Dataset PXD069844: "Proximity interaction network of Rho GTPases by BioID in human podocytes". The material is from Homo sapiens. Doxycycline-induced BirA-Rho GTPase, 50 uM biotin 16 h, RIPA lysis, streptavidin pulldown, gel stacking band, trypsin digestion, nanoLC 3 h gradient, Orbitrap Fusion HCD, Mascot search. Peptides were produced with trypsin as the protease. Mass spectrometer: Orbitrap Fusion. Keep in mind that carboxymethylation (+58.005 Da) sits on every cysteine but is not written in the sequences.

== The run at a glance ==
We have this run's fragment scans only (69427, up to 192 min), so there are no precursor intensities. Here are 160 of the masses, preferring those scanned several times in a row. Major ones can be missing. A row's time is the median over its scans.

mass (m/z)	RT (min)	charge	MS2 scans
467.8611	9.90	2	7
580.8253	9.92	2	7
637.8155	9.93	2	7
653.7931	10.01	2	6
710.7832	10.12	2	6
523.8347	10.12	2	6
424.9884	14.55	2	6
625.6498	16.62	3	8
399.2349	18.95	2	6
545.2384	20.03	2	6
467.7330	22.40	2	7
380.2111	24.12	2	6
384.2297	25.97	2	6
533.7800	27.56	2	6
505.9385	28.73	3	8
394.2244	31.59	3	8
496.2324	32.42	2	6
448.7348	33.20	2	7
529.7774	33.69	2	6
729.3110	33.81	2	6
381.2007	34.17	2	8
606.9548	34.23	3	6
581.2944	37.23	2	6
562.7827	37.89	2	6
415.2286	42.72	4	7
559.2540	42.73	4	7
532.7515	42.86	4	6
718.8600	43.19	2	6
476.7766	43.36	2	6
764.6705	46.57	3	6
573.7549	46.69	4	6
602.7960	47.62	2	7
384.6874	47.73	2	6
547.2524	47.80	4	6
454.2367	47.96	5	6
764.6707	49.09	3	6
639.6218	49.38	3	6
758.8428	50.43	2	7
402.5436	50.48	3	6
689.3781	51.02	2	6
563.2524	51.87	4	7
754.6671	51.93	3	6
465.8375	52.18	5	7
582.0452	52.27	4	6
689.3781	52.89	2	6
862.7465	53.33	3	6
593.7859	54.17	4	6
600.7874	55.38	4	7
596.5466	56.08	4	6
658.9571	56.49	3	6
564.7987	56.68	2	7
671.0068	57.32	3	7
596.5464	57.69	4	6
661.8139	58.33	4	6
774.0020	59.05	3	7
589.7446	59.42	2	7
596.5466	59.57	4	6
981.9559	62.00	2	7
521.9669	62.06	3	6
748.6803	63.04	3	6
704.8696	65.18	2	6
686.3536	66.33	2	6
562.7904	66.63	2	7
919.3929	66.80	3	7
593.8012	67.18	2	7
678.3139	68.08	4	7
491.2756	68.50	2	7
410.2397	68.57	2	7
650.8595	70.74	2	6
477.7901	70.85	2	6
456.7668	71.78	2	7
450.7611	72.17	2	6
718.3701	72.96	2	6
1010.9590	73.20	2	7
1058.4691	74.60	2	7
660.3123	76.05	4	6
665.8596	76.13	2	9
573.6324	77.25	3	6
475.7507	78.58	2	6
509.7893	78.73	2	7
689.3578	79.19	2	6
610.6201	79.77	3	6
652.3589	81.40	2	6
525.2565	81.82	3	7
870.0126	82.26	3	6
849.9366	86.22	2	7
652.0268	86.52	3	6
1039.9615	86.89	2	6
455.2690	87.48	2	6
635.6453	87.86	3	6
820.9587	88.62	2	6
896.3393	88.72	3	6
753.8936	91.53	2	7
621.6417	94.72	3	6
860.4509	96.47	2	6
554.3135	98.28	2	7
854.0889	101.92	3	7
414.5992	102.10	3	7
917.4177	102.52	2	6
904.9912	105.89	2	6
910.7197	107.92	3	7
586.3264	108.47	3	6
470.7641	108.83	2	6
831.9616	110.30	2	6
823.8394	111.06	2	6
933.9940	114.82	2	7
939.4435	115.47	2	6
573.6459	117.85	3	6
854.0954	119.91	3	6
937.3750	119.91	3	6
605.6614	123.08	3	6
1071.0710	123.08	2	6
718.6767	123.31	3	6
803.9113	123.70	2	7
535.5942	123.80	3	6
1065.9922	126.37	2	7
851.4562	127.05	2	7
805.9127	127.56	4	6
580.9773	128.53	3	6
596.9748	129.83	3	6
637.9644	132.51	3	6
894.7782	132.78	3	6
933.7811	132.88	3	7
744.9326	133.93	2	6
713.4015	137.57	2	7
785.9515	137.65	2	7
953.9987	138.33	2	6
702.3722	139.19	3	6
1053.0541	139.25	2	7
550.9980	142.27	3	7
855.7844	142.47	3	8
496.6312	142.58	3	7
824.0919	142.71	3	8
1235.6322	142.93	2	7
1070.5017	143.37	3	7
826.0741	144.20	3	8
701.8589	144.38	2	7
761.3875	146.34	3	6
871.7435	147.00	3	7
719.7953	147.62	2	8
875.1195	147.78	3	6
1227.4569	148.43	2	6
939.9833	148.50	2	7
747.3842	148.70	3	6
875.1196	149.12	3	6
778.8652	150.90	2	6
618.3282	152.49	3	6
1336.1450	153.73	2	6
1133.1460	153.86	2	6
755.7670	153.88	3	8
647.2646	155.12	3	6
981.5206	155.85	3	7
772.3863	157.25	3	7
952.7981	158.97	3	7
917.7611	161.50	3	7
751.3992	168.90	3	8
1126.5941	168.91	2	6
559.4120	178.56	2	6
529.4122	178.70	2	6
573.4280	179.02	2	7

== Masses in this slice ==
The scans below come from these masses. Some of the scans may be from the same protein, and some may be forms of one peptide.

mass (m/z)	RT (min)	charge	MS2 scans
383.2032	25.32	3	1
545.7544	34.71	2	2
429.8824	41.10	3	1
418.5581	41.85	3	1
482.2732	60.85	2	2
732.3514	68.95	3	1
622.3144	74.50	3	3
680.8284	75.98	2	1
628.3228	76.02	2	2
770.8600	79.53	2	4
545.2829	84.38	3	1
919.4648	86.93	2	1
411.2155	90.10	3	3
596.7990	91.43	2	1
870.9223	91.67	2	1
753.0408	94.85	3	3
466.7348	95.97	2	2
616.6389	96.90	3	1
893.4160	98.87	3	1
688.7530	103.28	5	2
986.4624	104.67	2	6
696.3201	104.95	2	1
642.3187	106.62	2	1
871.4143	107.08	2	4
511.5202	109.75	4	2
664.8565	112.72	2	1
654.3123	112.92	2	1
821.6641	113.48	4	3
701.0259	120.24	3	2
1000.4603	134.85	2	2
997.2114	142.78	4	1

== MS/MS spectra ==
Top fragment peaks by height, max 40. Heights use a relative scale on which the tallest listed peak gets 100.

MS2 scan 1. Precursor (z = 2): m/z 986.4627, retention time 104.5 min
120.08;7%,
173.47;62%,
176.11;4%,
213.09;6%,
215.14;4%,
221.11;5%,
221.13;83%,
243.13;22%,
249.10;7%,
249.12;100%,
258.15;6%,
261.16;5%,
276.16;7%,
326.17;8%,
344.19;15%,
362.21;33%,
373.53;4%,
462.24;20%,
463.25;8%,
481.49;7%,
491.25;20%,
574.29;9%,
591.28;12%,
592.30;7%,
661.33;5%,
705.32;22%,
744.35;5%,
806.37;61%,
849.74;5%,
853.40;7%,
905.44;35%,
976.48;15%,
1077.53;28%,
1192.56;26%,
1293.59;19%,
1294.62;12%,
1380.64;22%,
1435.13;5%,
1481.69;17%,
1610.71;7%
Assigned peaks: {"y2": 276.16, "y3": 462.24, "y4": 591.28, "y5": 705.32, "y6": 806.37, "y7": 905.44, "y8": 976.48, "y9": 1077.53, "y10": 1192.56, "y11": 1293.59, "y12": 1380.64, "y13": 1481.69, "b2": 249.12, "b3": 362.21, "b4": 491.25, "b5": 592.30, "y2-H2O": 258.15, "y15-H2O^2+": 853.40, "b5-H2O": 574.29, "a2": 221.13, "int. LE-CO": 215.14, "int. LE": 243.13, "int. FL": 261.16, "int. LET-H2O": 326.17, "int. LET": 344.19, "imm. F": 120.08}
Best candidate: TFLETSTDTAVTNEWEK
Match probability: 0.99
Protein: Band 4.1-like protein 3 (EPB41L3, Q9Y2J2)

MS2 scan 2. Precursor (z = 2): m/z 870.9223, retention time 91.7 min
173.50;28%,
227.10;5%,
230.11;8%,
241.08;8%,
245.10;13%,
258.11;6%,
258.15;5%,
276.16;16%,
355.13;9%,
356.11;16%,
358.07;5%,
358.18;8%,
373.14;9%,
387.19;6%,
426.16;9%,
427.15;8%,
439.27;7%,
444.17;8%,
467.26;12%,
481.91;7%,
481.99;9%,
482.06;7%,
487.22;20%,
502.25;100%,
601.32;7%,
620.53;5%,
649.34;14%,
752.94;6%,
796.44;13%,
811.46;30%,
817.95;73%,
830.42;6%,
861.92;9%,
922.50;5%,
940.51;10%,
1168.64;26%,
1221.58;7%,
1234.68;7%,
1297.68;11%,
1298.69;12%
Assigned peaks: {"y2": 276.16, "y4": 502.25, "y5": 601.32, "y7": 811.46, "y8": 940.51, "y11": 1297.68, "y11^2+": 649.34, "b2": 258.11, "b3": 373.14, "b4": 444.17, "y2-H2O": 258.15, "y3-H2O": 387.19, "y8-H2O": 922.50, "b2-NH3": 241.08, "b3-H2O": 355.13, "b3-NH3": 356.11, "b4-H2O": 426.16, "b4-NH3": 427.15, "b11-H2O": 1221.58, "a2": 230.11, "prec-H2O^2+": 861.92, "int. EP": 227.10, "int. PM[+15.9949]": 245.10, "int. PM[+15.9949]I": 358.18, "int. PM[+15.9949]IE": 487.22, "y11 iso1": 1298.69}
Best candidate: QEDAPM[+15.9949]IEPLVPEEK
Match probability: 0.99
Protein: a variant or close relative of Band 4.1-like protein 3 (EPB41L3, Q9Y2J2)

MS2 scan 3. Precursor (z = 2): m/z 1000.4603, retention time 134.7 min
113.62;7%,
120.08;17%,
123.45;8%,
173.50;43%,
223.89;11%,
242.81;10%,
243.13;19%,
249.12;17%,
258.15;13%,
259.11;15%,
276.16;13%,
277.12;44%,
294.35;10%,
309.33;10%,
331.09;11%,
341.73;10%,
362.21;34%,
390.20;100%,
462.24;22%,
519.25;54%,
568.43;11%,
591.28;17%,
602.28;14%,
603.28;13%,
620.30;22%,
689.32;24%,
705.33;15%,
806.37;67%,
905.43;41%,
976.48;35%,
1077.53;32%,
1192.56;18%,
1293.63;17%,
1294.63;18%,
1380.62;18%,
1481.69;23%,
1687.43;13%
Against scan 1, the neutral mass is about 28.00 Da heavier. Shared peaks include that scan's y5, y6, y7, y8, y9, y10, y12 and y13. Moved by the same mass: scan 1's b2 to 277.12, b3 to 390.20, b4 to 519.25, b5 to 620.30.
Assigned peaks: {"y2": 276.16, "y3": 462.24, "y4": 591.28, "y5": 705.33, "y6": 806.37, "y7": 905.43, "y8": 976.48, "y9": 1077.53, "y10": 1192.56, "y12": 1380.62, "y13": 1481.69, "b2": 277.12, "b3": 390.20, "b4": 519.25, "b5": 620.30, "y2-H2O": 258.15, "b2-H2O": 259.11, "b5-H2O": 602.28, "b6-H2O": 689.32, "a2": 249.12, "a3": 362.21, "int. LE": 243.13, "imm. F": 120.08}
Best candidate: [+27.9949]-TFLETSTDTAVTNEWEK
Match probability: 0.90
Protein: Band 4.1-like protein 3 (EPB41L3, Q9Y2J2)

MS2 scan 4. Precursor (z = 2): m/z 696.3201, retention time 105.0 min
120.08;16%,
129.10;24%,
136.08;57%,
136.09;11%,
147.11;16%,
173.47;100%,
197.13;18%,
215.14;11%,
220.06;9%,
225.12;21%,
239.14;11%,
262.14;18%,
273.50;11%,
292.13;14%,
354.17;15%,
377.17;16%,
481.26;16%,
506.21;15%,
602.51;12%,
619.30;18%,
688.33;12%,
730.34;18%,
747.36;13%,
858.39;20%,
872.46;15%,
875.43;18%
Assigned peaks: {"y1": 147.11, "y2": 262.14, "y3": 377.17, "y4": 506.21, "y5": 619.30, "y6": 747.36, "y7": 875.43, "b2": 225.12, "b3": 354.17, "y1-H2O": 129.10, "y6-NH3": 730.34, "y7-NH3": 858.39, "a2": 197.13, "int. YQ": 292.13, "imm. Y": 136.08}
Best candidate: [-17.0265]-QLEYQQLEDDK
Match probability: 0.99
Protein: Band 4.1-like protein 3 (EPB41L3, Q9Y2J2)

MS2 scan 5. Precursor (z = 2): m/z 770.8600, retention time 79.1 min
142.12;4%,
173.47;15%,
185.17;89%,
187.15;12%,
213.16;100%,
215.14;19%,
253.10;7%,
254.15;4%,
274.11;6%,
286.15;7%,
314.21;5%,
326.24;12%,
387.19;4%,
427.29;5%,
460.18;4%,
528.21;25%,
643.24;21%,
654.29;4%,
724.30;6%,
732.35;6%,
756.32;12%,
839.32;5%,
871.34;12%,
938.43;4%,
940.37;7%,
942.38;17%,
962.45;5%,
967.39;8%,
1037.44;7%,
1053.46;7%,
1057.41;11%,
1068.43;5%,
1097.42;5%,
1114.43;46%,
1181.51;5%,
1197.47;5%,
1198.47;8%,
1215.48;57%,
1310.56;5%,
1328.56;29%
Assigned peaks: {"y4": 528.21, "y5": 643.24, "y6": 756.32, "y7": 871.34, "y8": 942.38, "y9": 1057.41, "y10": 1114.43, "y11": 1215.48, "y12": 1328.56, "b2": 213.16, "b3": 326.24, "b4": 427.29, "y11-H2O": 1197.47, "y11-NH3": 1198.47, "y12-H2O": 1310.56, "a2": 185.17, "int. IT-CO": 187.15, "int. IT": 215.14, "int. DH": 253.10, "int. TGD": 274.11, "int. VIT": 314.21, "int. ITGD": 387.19}
Best candidate: IVITGDADIDHDQE
Match probability: 0.99
Protein: a variant or close relative of Band 4.1-like protein 3 (EPB41L3, Q9Y2J2)

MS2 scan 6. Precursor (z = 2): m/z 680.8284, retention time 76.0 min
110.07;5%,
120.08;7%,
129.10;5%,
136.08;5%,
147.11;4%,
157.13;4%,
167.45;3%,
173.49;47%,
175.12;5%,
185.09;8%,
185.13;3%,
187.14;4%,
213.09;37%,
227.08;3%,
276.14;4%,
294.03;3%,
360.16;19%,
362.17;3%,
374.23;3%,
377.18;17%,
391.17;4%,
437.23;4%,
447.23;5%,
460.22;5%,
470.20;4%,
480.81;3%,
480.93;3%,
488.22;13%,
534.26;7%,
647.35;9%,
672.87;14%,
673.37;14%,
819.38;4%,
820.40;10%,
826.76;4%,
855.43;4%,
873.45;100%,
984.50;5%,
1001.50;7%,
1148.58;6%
Assigned peaks: {"y1": 175.12, "y5": 447.23, "y6": 534.26, "y7": 647.35, "y9": 873.45, "y9^2+": 437.23, "y10": 1001.50, "y11": 1148.58, "b2": 213.09, "b3": 360.16, "b4": 488.22, "y9-H2O": 855.43, "b4-H2O": 470.20, "a2": 185.09, "a4": 460.22, "int. FQ": 276.14, "imm. F": 120.08}
Best candidate: PDFQPELSGAGSR
Match probability: 0.99
Protein: Thioredoxin-like protein 1 (TXNL1, O43396)

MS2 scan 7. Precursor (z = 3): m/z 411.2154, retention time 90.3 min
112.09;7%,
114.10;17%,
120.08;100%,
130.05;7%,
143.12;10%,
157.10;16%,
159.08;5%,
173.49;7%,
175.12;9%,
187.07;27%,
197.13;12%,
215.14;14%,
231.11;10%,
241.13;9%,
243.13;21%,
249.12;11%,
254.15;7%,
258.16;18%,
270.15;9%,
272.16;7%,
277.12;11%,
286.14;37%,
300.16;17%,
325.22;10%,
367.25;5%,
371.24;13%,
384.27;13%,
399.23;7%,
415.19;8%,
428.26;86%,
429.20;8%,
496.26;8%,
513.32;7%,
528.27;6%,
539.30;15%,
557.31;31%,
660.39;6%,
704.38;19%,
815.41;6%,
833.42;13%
Assigned peaks: {"y5": 704.38, "y6": 833.42, "b1": 157.10, "b2": 286.14, "b3": 399.23, "b4": 528.27, "y6-H2O": 815.41, "a3": 371.24}
Best candidate: [+27.9949]-KELEHYKEK
Match probability: 0.55
Alternative assignments: K[+27.9949]ELEHYKEK - 0.35
Protein: Girdin (CCDC88A, Q3V6T2)

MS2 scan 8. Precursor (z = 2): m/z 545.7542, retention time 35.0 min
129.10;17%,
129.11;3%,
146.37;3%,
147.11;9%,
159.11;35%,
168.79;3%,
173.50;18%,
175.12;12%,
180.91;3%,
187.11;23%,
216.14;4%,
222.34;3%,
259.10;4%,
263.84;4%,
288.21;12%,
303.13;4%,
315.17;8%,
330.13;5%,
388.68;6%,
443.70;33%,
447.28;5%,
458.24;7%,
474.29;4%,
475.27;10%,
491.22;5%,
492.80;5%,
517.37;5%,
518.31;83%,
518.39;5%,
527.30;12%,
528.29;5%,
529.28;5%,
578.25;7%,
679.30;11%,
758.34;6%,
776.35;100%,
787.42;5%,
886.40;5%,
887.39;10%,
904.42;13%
Assigned peaks: {"y1": 147.11, "y7": 776.35, "y7^2+": 388.68, "b3": 315.17, "b8": 887.39, "y1-H2O": 129.10, "y2-NH3": 187.11, "y7-H2O": 758.34, "int. EAE": 330.13}
Best candidate: QVSEAEENGK
Match probability: 0.70
Alternative assignments: anything else - 0.30
Protein: Nuclear pore complex-interacting protein family member A1 (NPIPA1, Q9UND3) (or a close relative), if the peptide is right

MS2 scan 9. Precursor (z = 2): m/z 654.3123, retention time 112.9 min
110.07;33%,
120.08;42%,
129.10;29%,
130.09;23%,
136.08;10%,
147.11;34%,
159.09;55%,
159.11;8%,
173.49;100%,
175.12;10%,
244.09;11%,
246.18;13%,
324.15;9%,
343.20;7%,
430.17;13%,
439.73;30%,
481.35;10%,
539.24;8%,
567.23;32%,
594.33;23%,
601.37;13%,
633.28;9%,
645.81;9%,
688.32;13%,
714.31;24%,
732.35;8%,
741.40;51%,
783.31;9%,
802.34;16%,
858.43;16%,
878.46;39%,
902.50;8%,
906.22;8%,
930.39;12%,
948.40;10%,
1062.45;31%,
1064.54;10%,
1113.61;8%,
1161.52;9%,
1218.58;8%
Assigned peaks: {"y1": 147.11, "y2": 246.18, "y5": 594.33, "y6": 741.40, "y7": 878.46, "y7^2+": 439.73, "y8": 1064.54, "b3": 244.09, "b4": 430.17, "b5": 567.23, "b6": 714.31, "b8": 948.40, "b9": 1062.45, "b10": 1161.52, "y1-H2O": 129.10, "y1-NH3": 130.09, "y3-NH3": 343.20, "a5": 539.24, "int. WH": 324.15, "imm. H": 110.07, "imm. F": 120.08, "imm. W": 159.09}
Best candidate: [+27.9949]-SGAWHFSFNVK
Match probability: 0.70
Alternative assignments: S[+27.9949]GAWHFSFNVK - 0.15; anything else - 0.15
Protein: Band 4.1-like protein 3 (EPB41L3, Q9Y2J2)

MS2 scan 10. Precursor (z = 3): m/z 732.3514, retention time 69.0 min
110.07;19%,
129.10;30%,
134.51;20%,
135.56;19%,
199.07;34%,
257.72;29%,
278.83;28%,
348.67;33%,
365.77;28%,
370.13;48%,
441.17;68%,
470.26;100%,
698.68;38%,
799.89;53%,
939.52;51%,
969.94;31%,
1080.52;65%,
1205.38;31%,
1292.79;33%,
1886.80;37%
Assigned peaks: no ion series assigned
Best candidate: no confident match

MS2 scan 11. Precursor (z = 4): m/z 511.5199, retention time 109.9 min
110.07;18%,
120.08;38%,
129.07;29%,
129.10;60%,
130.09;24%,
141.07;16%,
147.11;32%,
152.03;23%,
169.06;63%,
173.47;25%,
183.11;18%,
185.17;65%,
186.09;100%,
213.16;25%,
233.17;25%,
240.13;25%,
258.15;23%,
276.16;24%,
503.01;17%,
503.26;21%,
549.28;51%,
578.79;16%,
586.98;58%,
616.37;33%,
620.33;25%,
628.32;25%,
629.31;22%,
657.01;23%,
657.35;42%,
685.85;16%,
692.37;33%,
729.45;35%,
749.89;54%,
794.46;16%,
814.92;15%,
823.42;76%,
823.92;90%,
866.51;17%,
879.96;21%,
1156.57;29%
Assigned peaks: {"y1": 147.11, "y2": 276.16, "y5": 616.37, "y6": 729.45, "y7": 866.51, "y9": 1156.57, "y9^2+": 578.79, "y10^2+": 628.32, "y11^2+": 692.37, "y12^2+": 749.89, "y13^2+": 823.42, "y13^3+": 549.28, "y14^2+": 879.96, "y14^3+": 586.98, "b2": 186.09, "y1-H2O": 129.10, "y1-NH3": 130.09, "y2-H2O": 258.15, "b2-NH3": 169.06, "int. VL-CO": 185.17, "int. VL": 213.16, "imm. H": 110.07, "imm. F": 120.08, "y13^2+ iso1": 823.92}
Best candidate: GQVLFDKVCEHLNLLEK
Match probability: 0.99
Protein: Band 4.1-like protein 3 (EPB41L3, Q9Y2J2) (or a close relative)

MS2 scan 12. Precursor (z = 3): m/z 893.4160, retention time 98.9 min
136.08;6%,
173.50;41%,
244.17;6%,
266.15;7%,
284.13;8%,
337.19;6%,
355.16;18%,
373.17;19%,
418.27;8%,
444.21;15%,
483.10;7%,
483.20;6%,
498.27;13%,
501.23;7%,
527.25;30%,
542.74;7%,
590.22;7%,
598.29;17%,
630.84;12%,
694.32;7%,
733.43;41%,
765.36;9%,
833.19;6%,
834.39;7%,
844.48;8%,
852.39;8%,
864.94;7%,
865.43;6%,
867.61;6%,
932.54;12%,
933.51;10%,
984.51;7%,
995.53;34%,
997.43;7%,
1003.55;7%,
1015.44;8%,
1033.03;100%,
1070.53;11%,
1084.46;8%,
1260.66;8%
Assigned peaks: {"y4": 418.27, "y7": 733.43, "y9": 932.54, "y10": 1003.55, "b7": 694.32, "b8": 765.36, "b9": 852.39, "b10": 1015.44, "b9-H2O": 834.39, "b11-H2O": 1084.46, "b11-H2O^2+": 542.74, "imm. Y": 136.08}
Best candidate: [+27.9949]-VVHASGDASYSAGDSGDAAAQPAFTGIK
Match probability: 0.20
Alternative assignments: VVHAS[+27.9949]GDASYSAGDSGDAAAQPAFTGIK - 0.10; anything else - 0.70
Protein: Band 4.1-like protein 3 (EPB41L3, Q9Y2J2), if the peptide is right

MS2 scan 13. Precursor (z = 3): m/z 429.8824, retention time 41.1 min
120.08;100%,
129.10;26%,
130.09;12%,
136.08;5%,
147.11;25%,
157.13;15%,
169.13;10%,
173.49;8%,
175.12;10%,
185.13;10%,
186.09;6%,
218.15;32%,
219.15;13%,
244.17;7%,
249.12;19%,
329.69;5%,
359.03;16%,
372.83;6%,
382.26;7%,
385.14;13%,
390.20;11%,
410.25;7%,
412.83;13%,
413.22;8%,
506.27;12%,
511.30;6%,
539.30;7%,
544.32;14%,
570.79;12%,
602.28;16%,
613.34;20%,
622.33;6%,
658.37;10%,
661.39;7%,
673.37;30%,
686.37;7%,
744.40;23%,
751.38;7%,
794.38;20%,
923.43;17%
Assigned peaks: {"y1": 147.11, "y2": 218.15, "y4": 390.20, "y6": 602.28, "y10^2+": 506.27, "y11^2+": 570.79, "b6": 686.37, "y1-H2O": 129.10, "y1-NH3": 130.09, "a2": 249.12, "a6": 658.37, "int. PDGD": 385.14, "int. GRPV": 410.25, "imm. F": 120.08}
Best candidate: FEGRPVPDGDAK
Match probability: 0.99
Protein: SH3 and PX domain-containing protein 2B (SH3PXD2B, A1X283)

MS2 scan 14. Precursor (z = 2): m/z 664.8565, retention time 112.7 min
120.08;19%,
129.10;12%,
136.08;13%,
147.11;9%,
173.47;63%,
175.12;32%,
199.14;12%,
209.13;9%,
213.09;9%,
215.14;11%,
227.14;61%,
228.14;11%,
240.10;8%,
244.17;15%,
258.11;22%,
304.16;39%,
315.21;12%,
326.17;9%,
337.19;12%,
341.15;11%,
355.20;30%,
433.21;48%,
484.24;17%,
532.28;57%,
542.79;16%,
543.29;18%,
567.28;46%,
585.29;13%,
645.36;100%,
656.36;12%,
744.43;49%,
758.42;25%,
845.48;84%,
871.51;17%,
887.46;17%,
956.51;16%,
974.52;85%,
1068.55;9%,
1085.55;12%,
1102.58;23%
Assigned peaks: {"y1": 175.12, "y2": 304.16, "y3": 433.21, "y4": 532.28, "y5": 645.36, "y6": 744.43, "y7": 845.48, "y8": 974.52, "y9": 1102.58, "b2": 227.14, "b3": 355.20, "b4": 484.24, "b5": 585.29, "y8-H2O": 956.51, "y9-NH3": 1085.55, "y9-H2O^2+": 542.79, "b2-H2O": 209.13, "b3-H2O": 337.19, "b5-H2O": 567.28, "a2": 199.14, "int. VQ": 228.14, "int. QE-H2O": 240.10, "int. QE": 258.11, "y9-H2O^2+ iso1": 543.29}
Best candidate: [+27.9949]-VVQETVLVEER
Match probability: 0.90
Protein: Band 4.1-like protein 3 (EPB41L3, Q9Y2J2)

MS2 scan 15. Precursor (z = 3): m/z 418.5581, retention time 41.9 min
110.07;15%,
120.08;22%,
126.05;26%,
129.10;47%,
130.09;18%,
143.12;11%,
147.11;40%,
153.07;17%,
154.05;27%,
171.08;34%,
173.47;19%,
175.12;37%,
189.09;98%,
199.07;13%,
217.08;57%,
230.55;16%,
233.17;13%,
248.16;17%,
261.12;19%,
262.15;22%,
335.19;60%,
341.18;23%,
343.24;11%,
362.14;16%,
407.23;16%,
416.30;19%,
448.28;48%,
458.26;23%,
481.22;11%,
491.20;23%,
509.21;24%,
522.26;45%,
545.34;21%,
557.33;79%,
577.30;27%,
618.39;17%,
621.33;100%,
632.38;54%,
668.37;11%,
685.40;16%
Assigned peaks: {"y1": 175.12, "y3": 416.30, "y4": 545.34, "y5": 632.38, "b4": 509.21, "b4-H2O": 491.20, "a4": 481.22, "imm. H": 110.07}
Best candidate: [+27.9949]-HQTNISELKR
Match probability: 0.80
Alternative assignments: anything else - 0.20
Protein: Band 4.1-like protein 3 (EPB41L3, Q9Y2J2), if the peptide is right

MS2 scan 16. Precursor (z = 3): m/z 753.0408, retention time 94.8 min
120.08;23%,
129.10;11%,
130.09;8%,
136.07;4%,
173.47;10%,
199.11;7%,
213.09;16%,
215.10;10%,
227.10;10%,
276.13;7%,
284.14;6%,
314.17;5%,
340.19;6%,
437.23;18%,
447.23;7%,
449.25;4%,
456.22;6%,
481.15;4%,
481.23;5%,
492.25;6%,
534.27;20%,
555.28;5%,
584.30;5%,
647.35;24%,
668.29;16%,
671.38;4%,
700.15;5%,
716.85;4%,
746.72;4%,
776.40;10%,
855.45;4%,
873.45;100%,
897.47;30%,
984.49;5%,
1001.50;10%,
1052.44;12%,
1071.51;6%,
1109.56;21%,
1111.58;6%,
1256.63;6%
Assigned peaks: no ion series assigned
Best candidate: unidentified

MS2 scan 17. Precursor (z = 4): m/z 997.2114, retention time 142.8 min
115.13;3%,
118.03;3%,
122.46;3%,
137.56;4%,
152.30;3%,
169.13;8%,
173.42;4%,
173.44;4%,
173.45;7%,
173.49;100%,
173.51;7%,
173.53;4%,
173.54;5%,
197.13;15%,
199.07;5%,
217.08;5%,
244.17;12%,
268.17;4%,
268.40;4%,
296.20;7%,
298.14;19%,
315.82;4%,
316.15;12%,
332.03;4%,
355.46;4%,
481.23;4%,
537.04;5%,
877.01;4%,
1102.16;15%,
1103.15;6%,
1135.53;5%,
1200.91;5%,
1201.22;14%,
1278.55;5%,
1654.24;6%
Assigned peaks: no ion series assigned
Best candidate: unidentified

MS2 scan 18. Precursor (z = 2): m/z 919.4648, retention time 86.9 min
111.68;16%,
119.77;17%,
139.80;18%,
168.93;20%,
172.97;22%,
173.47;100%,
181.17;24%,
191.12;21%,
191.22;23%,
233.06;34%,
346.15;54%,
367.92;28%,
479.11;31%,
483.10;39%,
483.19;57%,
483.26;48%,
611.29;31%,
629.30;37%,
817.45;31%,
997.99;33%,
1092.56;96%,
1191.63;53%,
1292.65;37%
Assigned peaks: {"y8": 817.45, "y11": 1092.56, "y12": 1191.63, "b2": 233.06, "b3": 346.15, "b6-H2O": 629.30}
Best candidate: ACLVTTVTSSGPSQSTIK
Match probability: 0.90
Protein: WD repeat-containing protein 11 (WDR11, Q9BZH6)

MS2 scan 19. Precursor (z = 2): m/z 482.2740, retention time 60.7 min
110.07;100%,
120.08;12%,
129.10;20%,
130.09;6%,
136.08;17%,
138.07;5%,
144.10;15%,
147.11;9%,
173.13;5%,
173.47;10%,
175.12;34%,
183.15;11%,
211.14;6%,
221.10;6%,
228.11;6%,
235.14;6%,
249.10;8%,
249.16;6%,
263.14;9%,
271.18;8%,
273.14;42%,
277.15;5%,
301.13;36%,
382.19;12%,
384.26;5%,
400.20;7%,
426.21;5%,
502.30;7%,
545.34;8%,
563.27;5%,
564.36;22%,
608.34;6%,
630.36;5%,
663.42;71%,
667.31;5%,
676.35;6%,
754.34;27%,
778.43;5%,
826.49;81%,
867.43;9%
Assigned peaks: {"y1": 175.12, "y4": 564.36, "y5": 663.42, "y6": 826.49, "b2": 301.13, "b3": 400.20, "b4": 563.27, "b5": 676.35, "y2-NH3": 271.18, "y3-NH3": 384.26, "b3-H2O": 382.19, "a2": 273.14, "int. YV-CO": 235.14, "int. YI-CO": 249.16, "int. YV": 263.14, "int. YI": 277.15, "int. YVY": 426.21, "imm. H": 110.07, "imm. Y": 136.08}
Best candidate: HYVYIIR
Match probability: 0.99
Protein: SH3 and PX domain-containing protein 2B (SH3PXD2B, A1X283)

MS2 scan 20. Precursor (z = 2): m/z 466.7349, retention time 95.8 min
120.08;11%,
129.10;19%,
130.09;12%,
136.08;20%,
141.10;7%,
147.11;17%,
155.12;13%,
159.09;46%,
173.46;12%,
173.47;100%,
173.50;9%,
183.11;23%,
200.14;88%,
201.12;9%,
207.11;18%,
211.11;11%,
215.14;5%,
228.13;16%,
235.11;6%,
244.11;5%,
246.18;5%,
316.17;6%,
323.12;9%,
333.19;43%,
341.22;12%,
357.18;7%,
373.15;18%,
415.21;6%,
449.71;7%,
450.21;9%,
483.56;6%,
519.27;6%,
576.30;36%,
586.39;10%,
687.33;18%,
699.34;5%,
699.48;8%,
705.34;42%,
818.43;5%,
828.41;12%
Assigned peaks: {"y1": 147.11, "y2": 333.19, "y3": 519.27, "y4": 576.30, "y5": 705.34, "y6": 818.43, "b2": 228.13, "b3": 357.18, "y1-H2O": 129.10, "y1-NH3": 130.09, "y2-NH3": 316.17, "y5-H2O": 687.33, "b2-NH3": 211.11, "a2": 200.14, "int. GW": 244.11, "int. EGW": 373.15, "imm. W": 159.09}
Best candidate: NLEGWWK
Match probability: 0.99
Protein: SH3 and PX domain-containing protein 2B (SH3PXD2B, A1X283)

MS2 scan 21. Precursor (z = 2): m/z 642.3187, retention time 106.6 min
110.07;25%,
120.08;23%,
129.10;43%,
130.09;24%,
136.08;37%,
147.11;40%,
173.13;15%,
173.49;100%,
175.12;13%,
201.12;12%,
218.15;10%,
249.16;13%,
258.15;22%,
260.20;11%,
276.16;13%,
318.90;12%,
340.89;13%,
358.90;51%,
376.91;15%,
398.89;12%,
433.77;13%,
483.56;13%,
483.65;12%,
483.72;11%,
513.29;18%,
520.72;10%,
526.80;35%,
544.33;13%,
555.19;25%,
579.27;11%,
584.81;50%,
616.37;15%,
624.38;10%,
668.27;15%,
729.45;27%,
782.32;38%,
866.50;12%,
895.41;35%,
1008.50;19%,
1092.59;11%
Against scan 11, this peptide measures about 759.43 Da lighter. The peaks in common include that scan's y1, y2, y5, y6 and y7.
Assigned peaks: {"y1": 147.11, "y2": 276.16, "y5": 616.37, "y6": 729.45, "y7": 866.50, "y7^2+": 433.77, "b4": 555.19, "b5": 668.27, "b6": 782.32, "b7": 895.41, "b8": 1008.50, "y1-H2O": 129.10, "y1-NH3": 130.09, "y2-H2O": 258.15, "imm. H": 110.07}
Best candidate: [+27.9949]-VCEHLNLLEK
Match probability: 0.85
Alternative assignments: anything else - 0.15
Protein: Band 4.1-like protein 3 (EPB41L3, Q9Y2J2) (or a close relative)

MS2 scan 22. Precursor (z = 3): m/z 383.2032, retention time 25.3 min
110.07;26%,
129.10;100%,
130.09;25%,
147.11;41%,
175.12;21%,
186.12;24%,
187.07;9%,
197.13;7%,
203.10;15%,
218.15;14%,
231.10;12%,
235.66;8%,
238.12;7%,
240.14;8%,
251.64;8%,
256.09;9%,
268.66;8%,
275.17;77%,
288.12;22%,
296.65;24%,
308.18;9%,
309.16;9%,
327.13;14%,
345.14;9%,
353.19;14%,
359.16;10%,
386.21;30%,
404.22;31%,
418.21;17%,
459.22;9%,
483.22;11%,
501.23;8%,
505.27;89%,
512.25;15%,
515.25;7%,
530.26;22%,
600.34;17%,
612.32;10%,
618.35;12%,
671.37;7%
Assigned peaks: {"y1": 147.11, "y2": 218.15, "y3": 275.17, "y4": 404.22, "y5": 505.27, "y6": 618.35, "b2": 186.12, "b5": 459.22, "b6": 530.26, "y1-H2O": 129.10, "y1-NH3": 130.09, "y4-H2O": 386.21, "y6-H2O": 600.34, "y7-H2O": 671.37, "b6-H2O": 512.25, "int. EG": 187.07, "int. TE-CO": 203.10, "int. TE": 231.10, "int. TEG": 288.12, "int. EGSA": 345.14, "int. TEGA": 359.16}
Best candidate: GKEGSALTEGAK
Match probability: 0.99
Protein: Band 4.1-like protein 3 (EPB41L3, Q9Y2J2)

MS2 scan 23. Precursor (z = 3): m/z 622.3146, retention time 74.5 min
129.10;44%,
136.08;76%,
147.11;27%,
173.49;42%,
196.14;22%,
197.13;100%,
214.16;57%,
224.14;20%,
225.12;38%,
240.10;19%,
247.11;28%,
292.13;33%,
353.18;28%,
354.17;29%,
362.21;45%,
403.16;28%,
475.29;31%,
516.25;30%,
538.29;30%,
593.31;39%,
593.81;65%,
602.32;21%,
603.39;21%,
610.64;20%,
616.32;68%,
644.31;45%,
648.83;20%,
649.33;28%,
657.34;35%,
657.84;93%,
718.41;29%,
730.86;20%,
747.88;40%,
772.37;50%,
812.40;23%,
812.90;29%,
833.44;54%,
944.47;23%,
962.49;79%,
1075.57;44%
Assigned peaks: {"y1": 147.11, "y3": 362.21, "y4": 475.29, "y5": 603.39, "y6": 718.41, "y7": 833.44, "y8": 962.49, "y9": 1075.57, "y9^2+": 538.29, "y10^2+": 602.32, "y12^2+": 747.88, "y13^2+": 812.40, "y1-H2O": 129.10, "y8-H2O": 944.47, "y10-H2O^2+": 593.31, "y10-NH3^2+": 593.81, "y11-H2O^2+": 657.34, "y11-NH3^2+": 657.84, "b2-H2O": 224.14, "b2-NH3": 225.12, "b3-H2O": 353.18, "b3-NH3": 354.17, "b4-H2O": 516.25, "b5-H2O": 644.31, "b6-H2O": 772.37, "a2": 214.16, "prec-H2O^3+": 616.32, "int. YQ": 292.13, "imm. Y": 136.08, "y13^2+ iso1": 812.90}
Best candidate: QLEYQQLEDDKLSQK
Match probability: 0.99
Protein: Band 4.1-like protein 3 (EPB41L3, Q9Y2J2)

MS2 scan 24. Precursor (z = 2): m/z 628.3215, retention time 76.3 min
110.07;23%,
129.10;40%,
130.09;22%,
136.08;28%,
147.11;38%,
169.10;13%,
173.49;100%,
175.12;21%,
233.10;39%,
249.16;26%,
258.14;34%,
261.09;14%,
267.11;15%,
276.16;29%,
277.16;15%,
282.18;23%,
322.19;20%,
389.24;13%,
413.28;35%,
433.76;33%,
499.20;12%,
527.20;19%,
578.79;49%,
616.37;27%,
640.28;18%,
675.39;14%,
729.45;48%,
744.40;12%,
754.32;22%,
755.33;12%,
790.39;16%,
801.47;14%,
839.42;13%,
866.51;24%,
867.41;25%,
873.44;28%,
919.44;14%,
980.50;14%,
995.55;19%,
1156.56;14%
Compared with scan 21, this peptide measures about 27.99 Da lighter. Shared peaks include that scan's y1, y2, y5, y6, y7 and y7^2+. Shifted by that mass: scan 21's b4 to 527.20, b5 to 640.28, b6 to 754.32, b7 to 867.41, b8 to 980.50.
Assigned peaks: {"y1": 147.11, "y2": 276.16, "y3": 389.24, "y5": 616.37, "y6": 729.45, "y7": 866.51, "y7^2+": 433.76, "y8": 995.55, "y9": 1156.56, "y9^2+": 578.79, "b2": 261.09, "b4": 527.20, "b5": 640.28, "b6": 754.32, "b7": 867.41, "b8": 980.50, "y1-H2O": 129.10, "y1-NH3": 130.09, "y2-H2O": 258.14, "a2": 233.10, "int. EH": 267.11, "imm. H": 110.07}
Best candidate: VCEHLNLLEK
Match probability: 0.99
Protein: Band 4.1-like protein 3 (EPB41L3, Q9Y2J2) (or a close relative)

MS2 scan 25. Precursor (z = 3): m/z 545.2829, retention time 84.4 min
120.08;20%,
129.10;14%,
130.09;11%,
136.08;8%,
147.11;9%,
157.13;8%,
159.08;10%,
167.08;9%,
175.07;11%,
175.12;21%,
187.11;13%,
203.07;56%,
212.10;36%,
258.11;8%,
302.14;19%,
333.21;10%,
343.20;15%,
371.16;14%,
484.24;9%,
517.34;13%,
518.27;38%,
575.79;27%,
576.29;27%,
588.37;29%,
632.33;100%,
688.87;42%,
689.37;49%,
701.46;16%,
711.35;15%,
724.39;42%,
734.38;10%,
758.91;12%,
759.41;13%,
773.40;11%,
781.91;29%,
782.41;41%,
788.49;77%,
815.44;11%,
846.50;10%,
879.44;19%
Assigned peaks: {"y1": 175.12, "y5": 711.35, "y7": 879.44, "y8^2+": 518.27, "y9^2+": 575.79, "y10^2+": 632.33, "y11^2+": 688.87, "y12^2+": 724.39, "y13^2+": 781.91, "b3": 258.11, "y13-NH3^2+": 773.40, "a2": 159.08, "imm. F": 120.08, "imm. Y": 136.08, "y9^2+ iso1": 576.29, "y11^2+ iso1": 689.37, "y13^2+ iso1": 782.41}
Best candidate: AS[+27.9949]ALIDRPAPYFER
Match probability: 0.85
Alternative assignments: anything else - 0.15
Protein: Band 4.1-like protein 3 (EPB41L3, Q9Y2J2)

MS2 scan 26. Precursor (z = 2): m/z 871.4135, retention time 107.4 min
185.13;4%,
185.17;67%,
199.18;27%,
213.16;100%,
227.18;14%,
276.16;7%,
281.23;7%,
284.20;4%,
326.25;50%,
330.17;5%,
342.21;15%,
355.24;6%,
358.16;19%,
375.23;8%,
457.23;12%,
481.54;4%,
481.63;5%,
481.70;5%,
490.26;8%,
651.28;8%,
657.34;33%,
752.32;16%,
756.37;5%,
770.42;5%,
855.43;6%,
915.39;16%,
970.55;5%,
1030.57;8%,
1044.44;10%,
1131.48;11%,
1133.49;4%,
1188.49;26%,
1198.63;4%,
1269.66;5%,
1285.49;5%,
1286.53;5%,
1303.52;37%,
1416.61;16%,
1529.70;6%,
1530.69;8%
Assigned peaks: {"y2": 276.16, "y3": 375.23, "y4": 490.26, "y5": 651.28, "y6": 752.32, "y7": 915.39, "y8": 1044.44, "y9": 1131.48, "y10": 1188.49, "y11": 1303.52, "y12": 1416.61, "y13": 1529.70, "b2": 213.16, "b3": 326.25, "y11-H2O": 1285.49, "a2": 185.17, "int. IL-CO": 199.18, "int. IL": 227.18, "int. LLD": 342.21}
Best candidate: VILLDGSEYTCDVEK
Match probability: 0.99
Protein: Band 4.1-like protein 3 (EPB41L3, Q9Y2J2)

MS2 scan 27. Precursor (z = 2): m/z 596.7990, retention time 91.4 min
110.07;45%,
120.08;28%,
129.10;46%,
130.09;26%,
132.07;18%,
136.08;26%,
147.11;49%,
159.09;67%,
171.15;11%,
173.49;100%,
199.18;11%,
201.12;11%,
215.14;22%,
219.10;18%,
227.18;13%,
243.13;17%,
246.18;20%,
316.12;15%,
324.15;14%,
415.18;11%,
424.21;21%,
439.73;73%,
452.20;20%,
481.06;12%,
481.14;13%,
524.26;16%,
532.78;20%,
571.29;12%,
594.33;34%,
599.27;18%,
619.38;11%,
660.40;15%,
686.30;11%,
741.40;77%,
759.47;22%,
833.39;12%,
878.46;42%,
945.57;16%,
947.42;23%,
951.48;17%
Assigned peaks: {"y1": 147.11, "y2": 246.18, "y5": 594.33, "y6": 741.40, "y7": 878.46, "y7^2+": 439.73, "y8^2+": 532.78, "b4": 452.20, "b5": 599.27, "b6": 686.30, "b8": 947.42, "y1-H2O": 129.10, "y1-NH3": 130.09, "y8-NH3^2+": 524.26, "a4": 424.21, "int. WH": 324.15, "imm. H": 110.07, "imm. F": 120.08, "imm. W": 159.09}
Best candidate: GAWHFSFNVK
Match probability: 0.99
Protein: Band 4.1-like protein 3 (EPB41L3, Q9Y2J2)

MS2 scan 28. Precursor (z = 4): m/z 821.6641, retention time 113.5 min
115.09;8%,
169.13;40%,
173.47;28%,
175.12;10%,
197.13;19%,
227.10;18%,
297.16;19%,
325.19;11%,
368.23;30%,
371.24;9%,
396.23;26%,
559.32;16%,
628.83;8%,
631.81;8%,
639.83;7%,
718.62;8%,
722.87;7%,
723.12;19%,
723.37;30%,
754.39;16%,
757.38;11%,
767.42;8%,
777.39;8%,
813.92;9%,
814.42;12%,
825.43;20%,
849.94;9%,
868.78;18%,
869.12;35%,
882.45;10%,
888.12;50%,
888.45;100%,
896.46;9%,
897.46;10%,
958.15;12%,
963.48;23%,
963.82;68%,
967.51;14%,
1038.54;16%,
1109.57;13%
Assigned peaks: no ion series assigned
Best candidate: none found

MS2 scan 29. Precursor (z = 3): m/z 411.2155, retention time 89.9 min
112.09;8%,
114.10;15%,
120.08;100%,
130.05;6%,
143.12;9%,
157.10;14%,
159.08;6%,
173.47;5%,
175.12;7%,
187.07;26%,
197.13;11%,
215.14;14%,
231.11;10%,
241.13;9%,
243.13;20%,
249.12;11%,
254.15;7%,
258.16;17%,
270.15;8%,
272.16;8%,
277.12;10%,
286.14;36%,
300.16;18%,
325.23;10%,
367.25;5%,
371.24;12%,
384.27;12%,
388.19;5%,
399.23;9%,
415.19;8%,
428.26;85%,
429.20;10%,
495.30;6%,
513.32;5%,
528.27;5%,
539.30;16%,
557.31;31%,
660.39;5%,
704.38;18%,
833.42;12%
Assigned peaks: {"y5": 704.38, "y6": 833.42, "b1": 157.10, "b2": 286.14, "b3": 399.23, "b4": 528.27, "a3": 371.24}
Best candidate: [+27.9949]-KELEHYKEK
Match probability: 0.60
Alternative assignments: K[+27.9949]ELEHYKEK - 0.30
Protein: Girdin (CCDC88A, Q3V6T2)

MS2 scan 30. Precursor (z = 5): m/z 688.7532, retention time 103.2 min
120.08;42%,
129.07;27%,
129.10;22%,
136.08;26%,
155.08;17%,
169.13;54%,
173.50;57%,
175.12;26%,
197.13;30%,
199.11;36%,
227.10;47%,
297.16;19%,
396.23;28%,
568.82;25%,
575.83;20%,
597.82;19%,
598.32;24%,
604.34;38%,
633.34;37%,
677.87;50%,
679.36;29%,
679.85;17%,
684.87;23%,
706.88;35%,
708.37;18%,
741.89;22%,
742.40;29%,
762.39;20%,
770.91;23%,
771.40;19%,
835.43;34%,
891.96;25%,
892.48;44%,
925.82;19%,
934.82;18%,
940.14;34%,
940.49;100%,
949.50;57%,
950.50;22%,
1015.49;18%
Assigned peaks: no ion series assigned
Best candidate: unidentified

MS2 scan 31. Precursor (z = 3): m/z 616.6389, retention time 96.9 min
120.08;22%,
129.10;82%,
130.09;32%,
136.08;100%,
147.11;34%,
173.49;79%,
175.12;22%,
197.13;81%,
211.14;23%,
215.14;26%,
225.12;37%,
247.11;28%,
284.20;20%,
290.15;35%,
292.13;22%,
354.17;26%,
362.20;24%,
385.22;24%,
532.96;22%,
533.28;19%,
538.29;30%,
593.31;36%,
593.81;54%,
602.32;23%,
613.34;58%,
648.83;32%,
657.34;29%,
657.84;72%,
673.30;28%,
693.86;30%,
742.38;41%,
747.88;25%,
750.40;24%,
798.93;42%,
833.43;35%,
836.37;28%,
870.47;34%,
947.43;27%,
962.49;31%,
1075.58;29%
Relative to scan 23, this peptide measures about 17.03 Da lighter. Shared peaks include that scan's y1, y3, y7, y8, y9, y9^2+, y10^2+ and y12^2+.
Assigned peaks: {"y1": 147.11, "y3": 362.20, "y7": 833.43, "y8": 962.49, "y9": 1075.58, "y9^2+": 538.29, "y10^2+": 602.32, "y12^2+": 747.88, "b2": 225.12, "b3": 354.17, "y1-H2O": 129.10, "y1-NH3": 130.09, "y10-H2O^2+": 593.31, "y10-NH3^2+": 593.81, "y11-H2O^2+": 657.34, "y11-NH3^2+": 657.84, "a2": 197.13, "int. YQ": 292.13, "int. YQQL": 533.28, "imm. Y": 136.08}
Best candidate: [-17.0265]-QLEYQQLEDDKLSQK
Match probability: 0.99
Protein: Band 4.1-like protein 3 (EPB41L3, Q9Y2J2)
Apparently also in the isolation window: RLDIDEKPLVVQLNWNKDDR (4+), giving y1 175.12, y2 290.15, b3 385.22, b5 613.34, b6 742.38, b7 870.47, y7 947.43

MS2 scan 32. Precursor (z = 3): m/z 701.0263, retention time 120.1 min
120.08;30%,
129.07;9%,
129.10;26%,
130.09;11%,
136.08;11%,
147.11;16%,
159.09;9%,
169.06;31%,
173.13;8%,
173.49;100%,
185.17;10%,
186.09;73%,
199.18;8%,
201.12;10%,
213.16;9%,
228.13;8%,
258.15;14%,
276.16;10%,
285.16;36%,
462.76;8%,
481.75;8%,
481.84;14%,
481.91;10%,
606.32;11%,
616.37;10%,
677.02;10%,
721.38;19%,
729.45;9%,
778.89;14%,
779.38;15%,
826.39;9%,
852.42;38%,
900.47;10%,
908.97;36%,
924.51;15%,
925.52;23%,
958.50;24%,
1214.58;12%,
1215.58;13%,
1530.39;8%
Assigned peaks: no ion series assigned
Best candidate: unknown

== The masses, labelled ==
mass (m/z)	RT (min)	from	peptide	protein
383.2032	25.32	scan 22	GKEGSALTEGAK	EPB41L3
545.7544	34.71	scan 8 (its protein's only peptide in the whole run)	QVSEAEENGK (uncertain)	NPIPA1 (or a close relative), if the peptide is right (rests on one peptide)
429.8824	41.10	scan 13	FEGRPVPDGDAK	SH3PXD2B
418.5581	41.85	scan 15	[+27.9949]-HQTNISELKR (uncertain)	EPB41L3, if the peptide is right
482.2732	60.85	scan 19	HYVYIIR	SH3PXD2B
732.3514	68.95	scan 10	unknown	-
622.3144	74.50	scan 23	QLEYQQLEDDKLSQK	EPB41L3
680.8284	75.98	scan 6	PDFQPELSGAGSR	TXNL1
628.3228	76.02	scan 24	VCEHLNLLEK	EPB41L3 (or a close relative)
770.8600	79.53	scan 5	IVITGDADIDHDQE	a variant or close relative of EPB41L3
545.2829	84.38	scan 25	AS[+27.9949]ALIDRPAPYFER	EPB41L3
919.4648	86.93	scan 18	ACLVTTVTSSGPSQSTIK	WDR11
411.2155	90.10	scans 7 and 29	[+27.9949]-KELEHYKEK (site uncertain)	CCDC88A
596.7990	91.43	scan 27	GAWHFSFNVK	EPB41L3
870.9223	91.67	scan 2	QEDAPM[+15.9949]IEPLVPEEK	a variant or close relative of EPB41L3
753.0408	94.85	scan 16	unknown	-
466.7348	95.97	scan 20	NLEGWWK	SH3PXD2B
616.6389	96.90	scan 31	[-17.0265]-QLEYQQLEDDKLSQK	EPB41L3
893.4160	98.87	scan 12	[+27.9949]-VVHASGDASYSAGDSGDAAAQPAFTGIK (only a guess)	EPB41L3, if the peptide is right
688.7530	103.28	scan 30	unknown	-
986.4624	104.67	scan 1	TFLETSTDTAVTNEWEK	EPB41L3
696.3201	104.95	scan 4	[-17.0265]-QLEYQQLEDDK	EPB41L3
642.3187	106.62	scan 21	[+27.9949]-VCEHLNLLEK	EPB41L3 (or a close relative)
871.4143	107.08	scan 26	VILLDGSEYTCDVEK	EPB41L3
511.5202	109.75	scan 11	GQVLFDKVCEHLNLLEK	EPB41L3 (or a close relative)
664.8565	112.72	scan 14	[+27.9949]-VVQETVLVEER	EPB41L3
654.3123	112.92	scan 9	[+27.9949]-SGAWHFSFNVK (site uncertain)	EPB41L3
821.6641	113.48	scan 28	unknown	-
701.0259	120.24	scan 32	unknown	-
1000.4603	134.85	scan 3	[+27.9949]-TFLETSTDTAVTNEWEK	EPB41L3
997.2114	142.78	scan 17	unknown	-

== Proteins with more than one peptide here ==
- Scans 1, 2, 3, 4, 5, 9, 11, 14, 21, 22, 23, 24, 25, 26, 27 and 31: 13 peptides of Band 4.1-like protein 3 (EPB41L3, Q9Y2J2) or of its close relatives. Scans 12 and 15 may belong here too.
- Scans 13, 19 and 20: 3 peptides of SH3 and PX domain-containing protein 2B (SH3PXD2B, A1X283). These scans cover residues 24-30, 254-260 and 325-336 of its 911 residues.